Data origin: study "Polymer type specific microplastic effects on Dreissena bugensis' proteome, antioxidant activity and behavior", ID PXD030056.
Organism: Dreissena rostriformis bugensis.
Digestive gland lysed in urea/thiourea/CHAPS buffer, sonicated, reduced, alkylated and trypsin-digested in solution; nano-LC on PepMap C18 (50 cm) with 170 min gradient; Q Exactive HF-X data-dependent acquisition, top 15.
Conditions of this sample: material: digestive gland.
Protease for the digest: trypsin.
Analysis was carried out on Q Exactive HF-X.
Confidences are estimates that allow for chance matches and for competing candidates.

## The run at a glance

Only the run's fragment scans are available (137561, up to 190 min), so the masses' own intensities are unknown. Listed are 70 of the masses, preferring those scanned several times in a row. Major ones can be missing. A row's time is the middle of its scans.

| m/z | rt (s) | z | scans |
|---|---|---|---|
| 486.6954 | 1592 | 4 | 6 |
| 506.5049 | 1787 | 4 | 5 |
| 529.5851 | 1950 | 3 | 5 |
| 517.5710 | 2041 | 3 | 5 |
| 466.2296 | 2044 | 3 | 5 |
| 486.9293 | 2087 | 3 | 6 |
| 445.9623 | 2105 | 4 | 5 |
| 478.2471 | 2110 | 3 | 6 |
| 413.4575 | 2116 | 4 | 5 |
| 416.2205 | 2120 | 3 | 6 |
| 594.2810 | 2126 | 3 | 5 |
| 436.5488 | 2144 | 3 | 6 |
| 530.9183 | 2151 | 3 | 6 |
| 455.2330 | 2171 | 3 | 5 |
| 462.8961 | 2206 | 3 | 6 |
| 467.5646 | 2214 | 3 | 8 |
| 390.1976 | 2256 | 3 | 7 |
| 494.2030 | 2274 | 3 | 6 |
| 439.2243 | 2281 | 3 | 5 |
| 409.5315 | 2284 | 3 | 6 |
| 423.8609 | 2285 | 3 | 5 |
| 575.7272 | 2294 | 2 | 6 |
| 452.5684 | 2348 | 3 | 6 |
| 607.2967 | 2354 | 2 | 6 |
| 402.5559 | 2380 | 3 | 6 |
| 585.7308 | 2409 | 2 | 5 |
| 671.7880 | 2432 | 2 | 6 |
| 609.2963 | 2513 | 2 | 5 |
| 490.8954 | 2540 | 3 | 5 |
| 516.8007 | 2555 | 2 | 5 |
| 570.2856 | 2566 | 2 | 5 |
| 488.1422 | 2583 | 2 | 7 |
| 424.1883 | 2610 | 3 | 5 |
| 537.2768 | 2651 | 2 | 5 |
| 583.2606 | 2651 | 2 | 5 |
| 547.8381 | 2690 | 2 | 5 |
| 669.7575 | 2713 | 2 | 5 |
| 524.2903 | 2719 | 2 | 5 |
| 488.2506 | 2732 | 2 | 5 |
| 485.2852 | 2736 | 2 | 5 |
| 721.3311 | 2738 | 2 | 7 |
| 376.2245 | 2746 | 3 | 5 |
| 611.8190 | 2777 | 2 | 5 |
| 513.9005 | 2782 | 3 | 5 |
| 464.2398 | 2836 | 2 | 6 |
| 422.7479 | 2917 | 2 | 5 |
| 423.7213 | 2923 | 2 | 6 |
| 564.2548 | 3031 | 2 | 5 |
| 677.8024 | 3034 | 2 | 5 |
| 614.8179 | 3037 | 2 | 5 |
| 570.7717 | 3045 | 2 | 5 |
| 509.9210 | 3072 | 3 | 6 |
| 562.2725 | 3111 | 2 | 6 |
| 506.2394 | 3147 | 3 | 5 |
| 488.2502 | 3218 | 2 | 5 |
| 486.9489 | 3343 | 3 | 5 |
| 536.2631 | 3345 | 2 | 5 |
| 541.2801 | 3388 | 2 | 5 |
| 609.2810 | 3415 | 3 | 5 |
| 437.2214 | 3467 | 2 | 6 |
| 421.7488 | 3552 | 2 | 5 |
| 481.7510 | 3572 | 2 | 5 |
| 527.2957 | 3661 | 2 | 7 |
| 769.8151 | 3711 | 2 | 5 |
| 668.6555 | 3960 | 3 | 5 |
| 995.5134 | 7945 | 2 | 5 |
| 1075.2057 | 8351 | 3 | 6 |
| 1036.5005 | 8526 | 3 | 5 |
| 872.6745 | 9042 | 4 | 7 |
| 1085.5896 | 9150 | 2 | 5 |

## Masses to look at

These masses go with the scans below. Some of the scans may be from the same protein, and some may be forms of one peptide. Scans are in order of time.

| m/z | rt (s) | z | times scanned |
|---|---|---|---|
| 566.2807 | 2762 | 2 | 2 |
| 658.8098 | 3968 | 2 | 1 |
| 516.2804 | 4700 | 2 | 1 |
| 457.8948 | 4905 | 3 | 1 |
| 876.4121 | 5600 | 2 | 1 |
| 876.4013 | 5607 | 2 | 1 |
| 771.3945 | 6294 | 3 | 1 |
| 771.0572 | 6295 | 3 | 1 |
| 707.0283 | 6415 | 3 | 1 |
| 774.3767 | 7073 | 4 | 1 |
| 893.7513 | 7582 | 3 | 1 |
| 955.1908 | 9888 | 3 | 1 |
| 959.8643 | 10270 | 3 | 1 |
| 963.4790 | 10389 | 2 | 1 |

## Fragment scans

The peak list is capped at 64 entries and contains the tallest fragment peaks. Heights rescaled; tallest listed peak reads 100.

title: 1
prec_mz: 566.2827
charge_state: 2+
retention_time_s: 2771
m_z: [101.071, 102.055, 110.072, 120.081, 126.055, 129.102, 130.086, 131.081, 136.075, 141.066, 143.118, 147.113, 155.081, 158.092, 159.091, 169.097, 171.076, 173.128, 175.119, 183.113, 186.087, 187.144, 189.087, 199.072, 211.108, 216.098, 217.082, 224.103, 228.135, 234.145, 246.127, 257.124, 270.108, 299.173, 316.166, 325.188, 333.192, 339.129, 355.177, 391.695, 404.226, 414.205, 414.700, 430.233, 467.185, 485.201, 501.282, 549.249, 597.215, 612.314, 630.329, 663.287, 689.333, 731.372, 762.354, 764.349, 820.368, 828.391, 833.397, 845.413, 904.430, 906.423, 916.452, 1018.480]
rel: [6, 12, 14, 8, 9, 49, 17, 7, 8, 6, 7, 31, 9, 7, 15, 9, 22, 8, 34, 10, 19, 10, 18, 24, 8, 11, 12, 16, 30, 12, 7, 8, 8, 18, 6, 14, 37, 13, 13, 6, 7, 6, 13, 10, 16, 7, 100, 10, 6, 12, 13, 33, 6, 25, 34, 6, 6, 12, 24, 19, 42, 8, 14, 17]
Best candidate: INAAVNC[Carbamidomethyl]VDR - 0.99
Source protein: Acetyl-coenzyme A synthetase (DPMN_098068, A0A9D4LBF6, Dreissena polymorpha)
Annotation: 158.092 is y1-NH3, 175.119 is y1, 211.108 is b2-NH3, 228.135 is b2, 257.124 is int. NAA, 299.173 is b3, 549.249 is y4, 663.287 is y5, 762.354 is y6, 833.397 is y7, 904.430 is y8, 1018.480 is y9

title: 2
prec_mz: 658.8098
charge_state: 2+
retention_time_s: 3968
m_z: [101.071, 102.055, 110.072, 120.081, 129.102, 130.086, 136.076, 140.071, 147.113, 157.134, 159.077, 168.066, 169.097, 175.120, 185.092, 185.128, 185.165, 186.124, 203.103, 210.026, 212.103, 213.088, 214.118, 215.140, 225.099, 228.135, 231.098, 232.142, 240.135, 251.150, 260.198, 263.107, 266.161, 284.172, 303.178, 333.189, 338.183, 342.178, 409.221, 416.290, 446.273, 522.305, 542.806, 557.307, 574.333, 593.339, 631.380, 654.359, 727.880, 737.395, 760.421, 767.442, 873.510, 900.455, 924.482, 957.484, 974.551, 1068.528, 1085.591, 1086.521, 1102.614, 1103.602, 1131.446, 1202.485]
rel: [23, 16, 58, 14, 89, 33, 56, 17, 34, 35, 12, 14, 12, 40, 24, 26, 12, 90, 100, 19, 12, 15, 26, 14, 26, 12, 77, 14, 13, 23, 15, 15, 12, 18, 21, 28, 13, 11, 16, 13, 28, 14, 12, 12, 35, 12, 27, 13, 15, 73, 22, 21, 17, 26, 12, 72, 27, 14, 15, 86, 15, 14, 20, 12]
Best candidate: TEEGYYQITGR - 0.99
Source protein: Acetyl-coenzyme A synthetase (DPMN_098068, A0A9D4LBF6, Dreissena polymorpha)
Annotation: 101.071 is imm. Q, 102.055 is imm. E, 136.076 is imm. Y, 175.120 is y1, 203.103 is a2, 213.088 is b2-H2O, 231.098 is b2, 232.142 is y2, 333.189 is y3, 446.273 is y4, 557.307 is y5-NH3, 574.333 is y5, 737.395 is y6, 900.455 is y7, 957.484 is y8, 1086.521 is y9

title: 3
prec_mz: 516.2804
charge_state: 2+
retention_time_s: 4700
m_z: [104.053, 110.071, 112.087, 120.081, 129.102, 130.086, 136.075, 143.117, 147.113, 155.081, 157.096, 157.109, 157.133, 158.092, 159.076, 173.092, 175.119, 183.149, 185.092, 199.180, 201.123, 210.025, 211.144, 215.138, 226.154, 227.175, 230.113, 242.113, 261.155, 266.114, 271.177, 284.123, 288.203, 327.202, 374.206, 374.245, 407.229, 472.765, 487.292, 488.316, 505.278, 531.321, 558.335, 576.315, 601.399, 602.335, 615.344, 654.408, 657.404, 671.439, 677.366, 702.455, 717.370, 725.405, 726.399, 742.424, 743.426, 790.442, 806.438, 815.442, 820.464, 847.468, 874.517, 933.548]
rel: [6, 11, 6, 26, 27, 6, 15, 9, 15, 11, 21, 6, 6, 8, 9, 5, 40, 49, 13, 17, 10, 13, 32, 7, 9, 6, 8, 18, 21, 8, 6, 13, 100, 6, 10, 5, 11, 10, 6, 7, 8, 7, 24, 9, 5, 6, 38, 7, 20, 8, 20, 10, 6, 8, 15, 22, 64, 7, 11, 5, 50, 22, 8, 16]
Best candidate: SPGLTAMIGGK - 0.99
Source protein: NEDD8-activating enzyme E1 catalytic subunit (DPMN_117614, A0A9D4GEZ8, Dreissena polymorpha)
Annotation: 104.053 is imm. M, 129.102 is y1-H2O, 130.086 is y1-NH3, 147.113 is y1, 157.096 is a2, 185.092 is b2, 242.113 is b3, 261.155 is y3, 472.765 is y10^2, 505.278 is y5, 576.315 is y6, 677.366 is y7, 790.442 is y8, 847.468 is y9

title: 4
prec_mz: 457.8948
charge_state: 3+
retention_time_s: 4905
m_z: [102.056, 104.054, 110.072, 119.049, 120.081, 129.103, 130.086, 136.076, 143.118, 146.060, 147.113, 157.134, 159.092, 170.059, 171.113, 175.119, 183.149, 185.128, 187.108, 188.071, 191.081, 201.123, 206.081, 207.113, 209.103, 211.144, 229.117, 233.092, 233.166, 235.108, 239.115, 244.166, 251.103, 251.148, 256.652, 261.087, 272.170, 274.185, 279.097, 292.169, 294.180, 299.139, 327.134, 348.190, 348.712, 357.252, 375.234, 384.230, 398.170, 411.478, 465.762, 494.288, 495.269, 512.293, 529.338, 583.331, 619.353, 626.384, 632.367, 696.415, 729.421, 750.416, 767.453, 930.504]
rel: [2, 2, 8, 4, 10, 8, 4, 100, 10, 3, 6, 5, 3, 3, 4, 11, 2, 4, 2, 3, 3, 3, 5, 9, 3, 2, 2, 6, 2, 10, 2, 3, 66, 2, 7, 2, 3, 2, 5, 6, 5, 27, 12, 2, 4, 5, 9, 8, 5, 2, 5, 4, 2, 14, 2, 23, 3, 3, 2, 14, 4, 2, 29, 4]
Best candidate: DYYYALAHTVR - 0.99
Source protein: Alpha-1,4 glucan phosphorylase (DPMN_089212, A0A9D4KVJ3, Dreissena polymorpha)
Annotation: 110.072 is imm. H, 136.076 is imm. Y, 157.134 is int. AL-CO, 175.119 is y1, 185.128 is int. AL, 201.123 is int. TV, 207.113 is int. YA-CO, 209.103 is int. AH, 235.108 is int. YA, 239.115 is int. HT, 251.103 is a2, 256.652 is y4^2, 261.087 is b2-H2O, 274.185 is y2, 279.097 is b2, 292.169 is y5^2, 299.139 is int. YY-CO, 327.134 is int. YY, 348.190 is int. YAL, 348.712 is y6^2, 375.234 is y3, 384.230 is y7^2, 398.170 is int. YYA, 465.762 is y8^2, 494.288 is y4-H2O, 495.269 is y4-NH3, 512.293 is y4, 583.331 is y5, 696.415 is y6, 767.453 is y7

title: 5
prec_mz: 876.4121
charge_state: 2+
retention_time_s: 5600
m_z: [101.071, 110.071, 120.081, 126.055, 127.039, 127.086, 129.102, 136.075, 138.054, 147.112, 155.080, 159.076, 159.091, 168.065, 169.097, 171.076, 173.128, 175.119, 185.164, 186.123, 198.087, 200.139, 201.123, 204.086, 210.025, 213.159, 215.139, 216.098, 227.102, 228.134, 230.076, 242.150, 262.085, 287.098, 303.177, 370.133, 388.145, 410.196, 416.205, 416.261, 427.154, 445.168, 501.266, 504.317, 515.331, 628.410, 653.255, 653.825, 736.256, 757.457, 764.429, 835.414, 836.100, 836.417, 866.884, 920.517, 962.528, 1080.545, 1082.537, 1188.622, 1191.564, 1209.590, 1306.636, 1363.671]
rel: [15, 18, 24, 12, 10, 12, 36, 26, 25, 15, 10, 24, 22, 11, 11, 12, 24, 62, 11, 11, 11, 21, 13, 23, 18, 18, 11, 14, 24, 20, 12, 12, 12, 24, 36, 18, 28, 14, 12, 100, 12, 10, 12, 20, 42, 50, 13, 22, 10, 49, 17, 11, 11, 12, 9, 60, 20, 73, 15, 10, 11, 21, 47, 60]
Best candidate: TGGGDGPEC[Carbamidomethyl]YELVLQR as its M+1 isotope - 0.99
Source protein: VWFA domain-containing protein (DPMN_118702, A0A9D4GNK6, Dreissena polymorpha)
Annotation: 101.071 is imm. Q, 127.086 is int. GP-CO, 136.075 is imm. Y, 155.080 is int. GP, 159.076 is b2, 175.119 is y1, 185.164 is int. LV-CO, 198.087 is b3-H2O, 213.159 is int. LV, 216.098 is b3, 227.102 is int. PE, 230.076 is int. GGD, 242.150 is int. LQ, 287.098 is int. GGGD, 303.177 is y2, 370.133 is b5-H2O, 388.145 is b5, 416.261 is y3, 427.154 is b6-H2O, 445.168 is b6, 515.331 is y4, 628.410 is y5, 653.255 is b8-H2O, 653.825 is y10^2, 757.457 is y6, 920.517 is y7, 1080.545 is y8, 1191.564 is y9-H2O, 1209.590 is y9, 1306.636 is y10, 1363.671 is y11

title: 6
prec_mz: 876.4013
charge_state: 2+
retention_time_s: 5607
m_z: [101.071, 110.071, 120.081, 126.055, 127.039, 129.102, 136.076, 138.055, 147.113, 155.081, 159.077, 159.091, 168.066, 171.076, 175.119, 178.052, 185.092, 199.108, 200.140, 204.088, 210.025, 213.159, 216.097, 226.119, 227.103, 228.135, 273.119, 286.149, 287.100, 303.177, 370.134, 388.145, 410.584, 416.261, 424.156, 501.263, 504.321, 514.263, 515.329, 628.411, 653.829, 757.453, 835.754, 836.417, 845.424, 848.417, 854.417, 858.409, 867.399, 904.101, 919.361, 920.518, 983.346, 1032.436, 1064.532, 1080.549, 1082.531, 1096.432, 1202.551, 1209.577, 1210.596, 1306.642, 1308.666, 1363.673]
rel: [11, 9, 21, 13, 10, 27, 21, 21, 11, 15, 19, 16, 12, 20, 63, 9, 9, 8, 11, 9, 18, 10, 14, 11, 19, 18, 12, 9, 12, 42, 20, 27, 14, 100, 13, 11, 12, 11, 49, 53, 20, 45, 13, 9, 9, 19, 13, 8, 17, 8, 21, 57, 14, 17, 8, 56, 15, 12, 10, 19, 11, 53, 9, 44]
Best candidate: TGGGDGPEC[Carbamidomethyl]YELVLQR as its M+1 isotope - 0.90
Source protein: VWFA domain-containing protein (DPMN_118702, A0A9D4GNK6, Dreissena polymorpha)
Annotation: 101.071 is imm. Q, 136.076 is imm. Y, 155.081 is int. GP, 159.077 is b2, 175.119 is y1, 199.108 is int. PE-CO, 213.159 is int. LV, 216.097 is b3, 227.103 is int. PE, 273.119 is b4, 286.149 is y2-NH3, 287.100 is int. GGGD, 303.177 is y2, 370.134 is b5-H2O, 388.145 is b5, 416.261 is y3, 515.329 is y4, 628.411 is y5, 653.829 is y10^2, 757.453 is y6, 867.399 is precursor-NH3^2, 920.518 is y7, 1080.549 is y8, 1209.577 is y9, 1306.642 is y10, 1363.673 is y11

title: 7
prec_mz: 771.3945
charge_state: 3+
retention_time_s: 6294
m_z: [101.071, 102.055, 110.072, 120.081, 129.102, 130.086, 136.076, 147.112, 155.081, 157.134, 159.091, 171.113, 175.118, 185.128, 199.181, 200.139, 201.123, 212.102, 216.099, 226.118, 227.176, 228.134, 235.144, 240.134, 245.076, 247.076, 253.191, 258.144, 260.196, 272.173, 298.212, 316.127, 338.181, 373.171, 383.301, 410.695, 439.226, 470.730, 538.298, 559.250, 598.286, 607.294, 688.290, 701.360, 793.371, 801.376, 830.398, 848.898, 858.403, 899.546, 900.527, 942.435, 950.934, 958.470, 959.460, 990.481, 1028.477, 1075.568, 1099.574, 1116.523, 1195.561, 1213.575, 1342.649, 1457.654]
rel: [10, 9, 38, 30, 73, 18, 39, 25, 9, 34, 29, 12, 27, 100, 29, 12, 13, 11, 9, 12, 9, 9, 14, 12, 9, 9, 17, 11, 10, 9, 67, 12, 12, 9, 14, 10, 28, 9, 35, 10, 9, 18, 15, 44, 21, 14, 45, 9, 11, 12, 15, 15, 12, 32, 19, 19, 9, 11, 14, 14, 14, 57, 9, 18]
Best candidate: LALIWEKDEPGTQEYVTYR as its M+1 isotope - 0.99
Source protein: Acetyl-coenzyme A synthetase (DPMN_098068, A0A9D4LBF6, Dreissena polymorpha)
Annotation: 101.071 is imm. Q, 102.055 is imm. E, 136.076 is imm. Y, 155.081 is int. PG, 157.134 is a2, 159.091 is imm. W, 175.118 is y1, 185.128 is b2, 199.181 is int. LI-CO, 201.123 is int. VT, 227.176 is int. LI, 240.134 is int. EK-H2O, 245.076 is int. DE, 258.144 is int. EK, 298.212 is b3, 316.127 is int. WE, 338.181 is y2, 373.171 is int. EKD, 439.226 is y3, 470.730 is y7-H2O^2, 538.298 is y4, 559.250 is int. WEKD, 598.286 is y10-H2O^2, 607.294 is y10^2, 701.360 is y5, 793.371 is y13^2, 830.398 is y6, 848.898 is y14-H2O^2, 942.435 is y15-NH3^2, 950.934 is y15^2, 958.470 is y7, 1116.523 is y9, 1195.561 is y10-H2O, 1213.575 is y10, 1457.654 is y12

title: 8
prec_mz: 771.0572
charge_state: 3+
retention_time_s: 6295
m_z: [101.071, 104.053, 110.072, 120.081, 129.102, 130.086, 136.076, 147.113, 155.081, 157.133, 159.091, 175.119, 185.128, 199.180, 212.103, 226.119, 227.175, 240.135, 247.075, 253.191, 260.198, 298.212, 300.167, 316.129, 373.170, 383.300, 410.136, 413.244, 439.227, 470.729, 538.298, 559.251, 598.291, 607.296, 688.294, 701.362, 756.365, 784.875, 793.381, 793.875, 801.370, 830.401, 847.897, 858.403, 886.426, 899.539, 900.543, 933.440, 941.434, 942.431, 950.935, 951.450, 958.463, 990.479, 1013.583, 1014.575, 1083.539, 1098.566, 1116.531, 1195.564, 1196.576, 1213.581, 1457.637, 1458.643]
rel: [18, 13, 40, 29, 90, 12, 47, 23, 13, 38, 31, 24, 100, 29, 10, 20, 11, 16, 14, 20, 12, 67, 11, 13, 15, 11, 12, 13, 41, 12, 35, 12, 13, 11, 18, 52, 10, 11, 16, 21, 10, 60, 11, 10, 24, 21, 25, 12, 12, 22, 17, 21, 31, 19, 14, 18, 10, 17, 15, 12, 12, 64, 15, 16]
Best candidate: LALIWEKDEPGTQEYVTYR - 0.99
Source protein: Acetyl-coenzyme A synthetase (DPMN_098068, A0A9D4LBF6, Dreissena polymorpha)
Annotation: 101.071 is imm. Q, 136.076 is imm. Y, 155.081 is int. PG, 157.133 is a2, 159.091 is imm. W, 175.119 is y1, 185.128 is b2, 199.180 is int. LI-CO, 227.175 is int. LI, 298.212 is b3, 316.129 is int. WE, 373.170 is int. EKD, 439.227 is y3, 470.729 is y7-H2O^2, 538.298 is y4, 559.251 is int. WEKD, 598.291 is y10-H2O^2, 607.296 is y10^2, 701.362 is y5, 793.381 is y13^2, 830.401 is y6, 941.434 is y7-NH3, 942.431 is y15-NH3^2, 950.935 is y15^2, 958.463 is y7, 1116.531 is y9, 1195.564 is y10-H2O, 1196.576 is y10-H2O+i, 1213.581 is y10, 1457.637 is y12, 1458.643 is y12+i

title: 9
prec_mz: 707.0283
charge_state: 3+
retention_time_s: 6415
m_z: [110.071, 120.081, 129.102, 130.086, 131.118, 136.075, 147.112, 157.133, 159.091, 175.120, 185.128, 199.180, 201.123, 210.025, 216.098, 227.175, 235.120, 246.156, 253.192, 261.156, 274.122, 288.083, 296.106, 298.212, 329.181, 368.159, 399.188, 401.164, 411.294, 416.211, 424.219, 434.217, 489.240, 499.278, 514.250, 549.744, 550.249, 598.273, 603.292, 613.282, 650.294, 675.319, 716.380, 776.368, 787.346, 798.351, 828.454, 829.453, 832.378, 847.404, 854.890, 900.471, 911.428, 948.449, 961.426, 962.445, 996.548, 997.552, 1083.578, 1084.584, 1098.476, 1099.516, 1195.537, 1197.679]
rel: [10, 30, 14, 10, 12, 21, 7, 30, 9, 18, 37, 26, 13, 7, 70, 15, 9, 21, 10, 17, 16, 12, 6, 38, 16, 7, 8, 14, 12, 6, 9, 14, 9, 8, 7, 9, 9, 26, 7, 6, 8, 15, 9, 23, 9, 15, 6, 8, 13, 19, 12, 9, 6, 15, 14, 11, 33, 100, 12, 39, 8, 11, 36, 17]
Best candidate: ALILIGDDLPHESGYTYGGK - 0.99
Source protein: VWFA domain-containing protein (DPMN_118702, A0A9D4GNK6, Dreissena polymorpha)
Annotation: 110.071 is imm. H, 129.102 is y1-H2O, 130.086 is y1-NH3, 136.075 is imm. Y, 147.112 is y1, 157.133 is a2, 185.128 is b2, 261.156 is y3, 288.083 is int. GDD, 298.212 is b3, 401.164 is int. IGDD, 411.294 is b4, 424.219 is y4, 549.744 is y10^2, 550.249 is y10^2+i, 598.273 is y11^2, 716.380 is b14^2, 798.351 is y15^2, 832.378 is y8, 854.890 is y16^2, 911.428 is y17^2, 961.426 is y9, 1098.476 is y10, 1195.537 is y11

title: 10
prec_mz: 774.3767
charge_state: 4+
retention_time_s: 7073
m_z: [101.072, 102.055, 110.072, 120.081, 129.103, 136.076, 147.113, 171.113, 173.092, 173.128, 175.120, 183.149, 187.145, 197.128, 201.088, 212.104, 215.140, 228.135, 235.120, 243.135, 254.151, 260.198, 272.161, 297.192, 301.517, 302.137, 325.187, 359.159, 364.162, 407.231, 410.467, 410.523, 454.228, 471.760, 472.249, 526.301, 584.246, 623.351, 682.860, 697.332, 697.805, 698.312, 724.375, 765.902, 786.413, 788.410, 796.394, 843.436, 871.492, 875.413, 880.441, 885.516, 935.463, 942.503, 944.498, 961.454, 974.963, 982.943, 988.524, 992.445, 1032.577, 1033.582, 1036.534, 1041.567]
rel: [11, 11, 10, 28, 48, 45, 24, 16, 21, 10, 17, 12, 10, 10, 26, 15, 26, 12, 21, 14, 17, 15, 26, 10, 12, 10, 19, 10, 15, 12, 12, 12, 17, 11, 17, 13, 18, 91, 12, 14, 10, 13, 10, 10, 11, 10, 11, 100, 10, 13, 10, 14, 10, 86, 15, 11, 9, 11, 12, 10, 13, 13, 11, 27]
Best candidate: none found

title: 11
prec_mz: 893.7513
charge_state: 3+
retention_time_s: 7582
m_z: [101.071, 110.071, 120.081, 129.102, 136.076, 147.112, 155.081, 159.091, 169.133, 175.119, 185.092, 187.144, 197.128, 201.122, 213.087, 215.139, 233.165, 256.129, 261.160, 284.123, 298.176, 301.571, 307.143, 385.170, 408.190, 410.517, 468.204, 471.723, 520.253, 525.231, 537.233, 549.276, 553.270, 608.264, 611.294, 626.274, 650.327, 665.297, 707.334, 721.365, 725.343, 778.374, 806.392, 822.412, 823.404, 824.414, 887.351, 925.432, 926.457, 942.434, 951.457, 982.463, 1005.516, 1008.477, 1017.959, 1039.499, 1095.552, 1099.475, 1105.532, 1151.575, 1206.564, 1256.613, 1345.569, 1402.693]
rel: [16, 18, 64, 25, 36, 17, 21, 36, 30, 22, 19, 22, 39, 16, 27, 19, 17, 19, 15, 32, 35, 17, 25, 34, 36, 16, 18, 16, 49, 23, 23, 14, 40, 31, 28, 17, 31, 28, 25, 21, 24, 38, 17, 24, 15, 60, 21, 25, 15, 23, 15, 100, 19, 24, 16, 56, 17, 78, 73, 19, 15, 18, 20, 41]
Best candidate: TGPFAHPDFEPSAETLGFLQETC[Carbamidomethyl]K - 0.99
Source protein: NEDD8-activating enzyme E1 catalytic subunit (DPMN_117614, A0A9D4GEZ8, Dreissena polymorpha)
Annotation: 101.071 is imm. Q, 110.071 is imm. H, 120.081 is imm. F, 129.102 is y1-H2O, 147.112 is y1, 256.129 is b3, 307.143 is y2, 385.170 is int. EPSA, 408.190 is y3, 537.233 is y4, 611.294 is b6, 665.297 is y5, 778.374 is y6, 925.432 is y7, 942.434 is b18-H2O^2, 982.463 is y8, 1095.552 is y9, 1099.475 is b10

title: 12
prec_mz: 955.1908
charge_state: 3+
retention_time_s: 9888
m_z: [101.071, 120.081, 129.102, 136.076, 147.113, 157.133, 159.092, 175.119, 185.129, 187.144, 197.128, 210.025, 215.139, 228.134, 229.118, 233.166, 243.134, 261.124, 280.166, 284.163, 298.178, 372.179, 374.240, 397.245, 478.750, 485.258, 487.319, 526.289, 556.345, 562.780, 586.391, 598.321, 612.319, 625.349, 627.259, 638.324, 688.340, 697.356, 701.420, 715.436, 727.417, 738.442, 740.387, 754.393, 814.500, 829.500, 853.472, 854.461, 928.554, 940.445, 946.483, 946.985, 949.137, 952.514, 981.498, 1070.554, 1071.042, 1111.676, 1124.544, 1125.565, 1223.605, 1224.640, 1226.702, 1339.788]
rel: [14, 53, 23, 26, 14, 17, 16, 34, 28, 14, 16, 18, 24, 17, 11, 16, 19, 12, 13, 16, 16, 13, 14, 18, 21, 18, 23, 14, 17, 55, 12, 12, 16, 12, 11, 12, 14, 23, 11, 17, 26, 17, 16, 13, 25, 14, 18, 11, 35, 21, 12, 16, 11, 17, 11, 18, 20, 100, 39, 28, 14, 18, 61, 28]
Best candidate: IAANKPDELGDVSTLLDPSIVDILVQK - 0.99
Source protein: Acetyl-coenzyme A synthetase (DPMN_098068, A0A9D4LBF6, Dreissena polymorpha)
Annotation: 101.071 is imm. Q, 129.102 is y1-H2O, 147.113 is y1, 157.133 is a2, 185.129 is b2, 187.144 is int. TL-CO, 197.128 is int. TL-H2O, 215.139 is int. TL, 228.134 is int. VQ, 229.118 is int. LD, 243.134 is int. EL, 298.178 is b6^2, 374.240 is y3, 397.245 is int. PSIV, 487.319 is y4, 556.345 is y10^2, 562.780 is b11^2, 612.319 is b12^2, 627.259 is int. PDELGD, 697.356 is b14-H2O^2, 715.436 is y6, 754.393 is b15-NH3^2, 814.500 is y7, 952.514 is b9, 1111.676 is y10, 1124.544 is b11, 1223.605 is b12, 1226.702 is y11, 1339.788 is y12

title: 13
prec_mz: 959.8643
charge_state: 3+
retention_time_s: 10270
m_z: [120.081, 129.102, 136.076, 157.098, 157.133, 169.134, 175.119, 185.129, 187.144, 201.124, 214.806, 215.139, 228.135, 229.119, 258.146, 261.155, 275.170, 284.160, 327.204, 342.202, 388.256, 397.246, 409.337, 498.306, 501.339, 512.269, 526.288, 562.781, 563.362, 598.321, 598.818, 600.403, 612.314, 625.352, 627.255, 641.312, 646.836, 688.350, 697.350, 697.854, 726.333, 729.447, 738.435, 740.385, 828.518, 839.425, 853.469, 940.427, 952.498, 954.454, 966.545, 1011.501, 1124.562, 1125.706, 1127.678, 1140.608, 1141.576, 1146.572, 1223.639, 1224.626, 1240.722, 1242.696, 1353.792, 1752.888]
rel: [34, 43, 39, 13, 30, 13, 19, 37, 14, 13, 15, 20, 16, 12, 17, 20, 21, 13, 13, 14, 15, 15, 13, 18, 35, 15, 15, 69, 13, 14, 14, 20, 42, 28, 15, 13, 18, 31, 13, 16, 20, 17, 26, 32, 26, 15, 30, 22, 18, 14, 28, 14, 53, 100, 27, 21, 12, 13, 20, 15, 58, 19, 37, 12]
Best candidate: unknown

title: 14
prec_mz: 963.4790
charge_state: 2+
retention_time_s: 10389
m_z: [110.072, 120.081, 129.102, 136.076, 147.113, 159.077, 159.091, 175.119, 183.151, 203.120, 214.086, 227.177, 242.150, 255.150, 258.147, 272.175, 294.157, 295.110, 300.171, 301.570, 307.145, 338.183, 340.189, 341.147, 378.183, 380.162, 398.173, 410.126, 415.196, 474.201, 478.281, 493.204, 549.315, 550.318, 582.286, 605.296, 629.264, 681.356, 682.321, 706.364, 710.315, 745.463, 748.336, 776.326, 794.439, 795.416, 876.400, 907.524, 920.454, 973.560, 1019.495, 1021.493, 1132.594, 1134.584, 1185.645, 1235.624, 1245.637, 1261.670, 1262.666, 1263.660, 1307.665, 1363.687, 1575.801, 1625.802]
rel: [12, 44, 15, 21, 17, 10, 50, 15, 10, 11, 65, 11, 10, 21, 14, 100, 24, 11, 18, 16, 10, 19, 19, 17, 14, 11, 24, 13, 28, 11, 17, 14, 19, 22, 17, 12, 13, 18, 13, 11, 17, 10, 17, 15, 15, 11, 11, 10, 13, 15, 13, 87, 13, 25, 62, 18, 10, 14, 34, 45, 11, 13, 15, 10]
Best candidate: WIDFGATLPEIC[Carbamidomethyl]EFVK as its M+1 isotope - 0.99
Source protein: VWFA domain-containing protein (DPMN_118702, A0A9D4GNK6, Dreissena polymorpha)
Annotation: 120.081 is imm. F, 129.102 is y1-H2O, 147.113 is y1, 159.091 is imm. W, 272.175 is a2, 300.171 is b2, 340.189 is int. LPE, 415.196 is b3, 682.321 is y5, 776.326 is int. PEIC[Carbamidomethyl]EF, 795.416 is y6, 1021.493 is y8, 1134.584 is y9, 1235.624 is y10, 1363.687 is y12, 1625.802 is y14

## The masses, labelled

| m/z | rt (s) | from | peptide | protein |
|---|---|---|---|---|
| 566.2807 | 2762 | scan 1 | INAAVNC[Carbamidomethyl]VDR | Acetyl-coenzyme A synthetase (A0A9D4LBF6) |
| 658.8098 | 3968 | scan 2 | TEEGYYQITGR | Acetyl-coenzyme A synthetase (A0A9D4LBF6) |
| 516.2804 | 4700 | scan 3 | SPGLTAMIGGK | NEDD8-activating enzyme E1 catalytic subunit (A0A9D4GEZ8) |
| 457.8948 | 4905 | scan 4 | DYYYALAHTVR | Alpha-1,4 glucan phosphorylase (A0A9D4KVJ3) |
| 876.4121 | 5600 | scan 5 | TGGGDGPEC[Carbamidomethyl]YELVLQR as its M+1 isotope | VWFA domain-containing protein (A0A9D4GNK6) |
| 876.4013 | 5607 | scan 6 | TGGGDGPEC[Carbamidomethyl]YELVLQR as its M+1 isotope | VWFA domain-containing protein (A0A9D4GNK6) |
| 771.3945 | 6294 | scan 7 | LALIWEKDEPGTQEYVTYR as its M+1 isotope | Acetyl-coenzyme A synthetase (A0A9D4LBF6) |
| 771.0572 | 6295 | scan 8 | LALIWEKDEPGTQEYVTYR | Acetyl-coenzyme A synthetase (A0A9D4LBF6) |
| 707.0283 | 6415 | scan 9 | ALILIGDDLPHESGYTYGGK | VWFA domain-containing protein (A0A9D4GNK6) |
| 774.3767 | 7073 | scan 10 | unknown | - |
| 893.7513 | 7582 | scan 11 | TGPFAHPDFEPSAETLGFLQETC[Carbamidomethyl]K | NEDD8-activating enzyme E1 catalytic subunit (A0A9D4GEZ8) |
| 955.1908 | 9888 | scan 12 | IAANKPDELGDVSTLLDPSIVDILVQK | Acetyl-coenzyme A synthetase (A0A9D4LBF6) |
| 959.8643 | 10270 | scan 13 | unknown | - |
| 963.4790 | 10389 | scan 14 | WIDFGATLPEIC[Carbamidomethyl]EFVK as its M+1 isotope | VWFA domain-containing protein (A0A9D4GNK6) |

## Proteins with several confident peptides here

- Scans 1, 2, 7, 8 and 12: 4 peptides of Acetyl-coenzyme A synthetase (DPMN_098068, A0A9D4LBF6, Dreissena polymorpha). These scans cover residues 99-108, 117-135, 530-540 and 644-670 of its 679 residues.
- Scans 3 and 11: 2 peptides of NEDD8-activating enzyme E1 catalytic subunit (DPMN_117614, A0A9D4GEZ8, Dreissena polymorpha). These scans cover residues 19-42 and 370-380 of its 437 residues.
- Scans 5, 6, 9 and 14: 3 peptides of VWFA domain-containing protein (DPMN_118702, A0A9D4GNK6, Dreissena polymorpha). These scans cover residues 323-338, 343-358 and 372-391 of its 761 residues.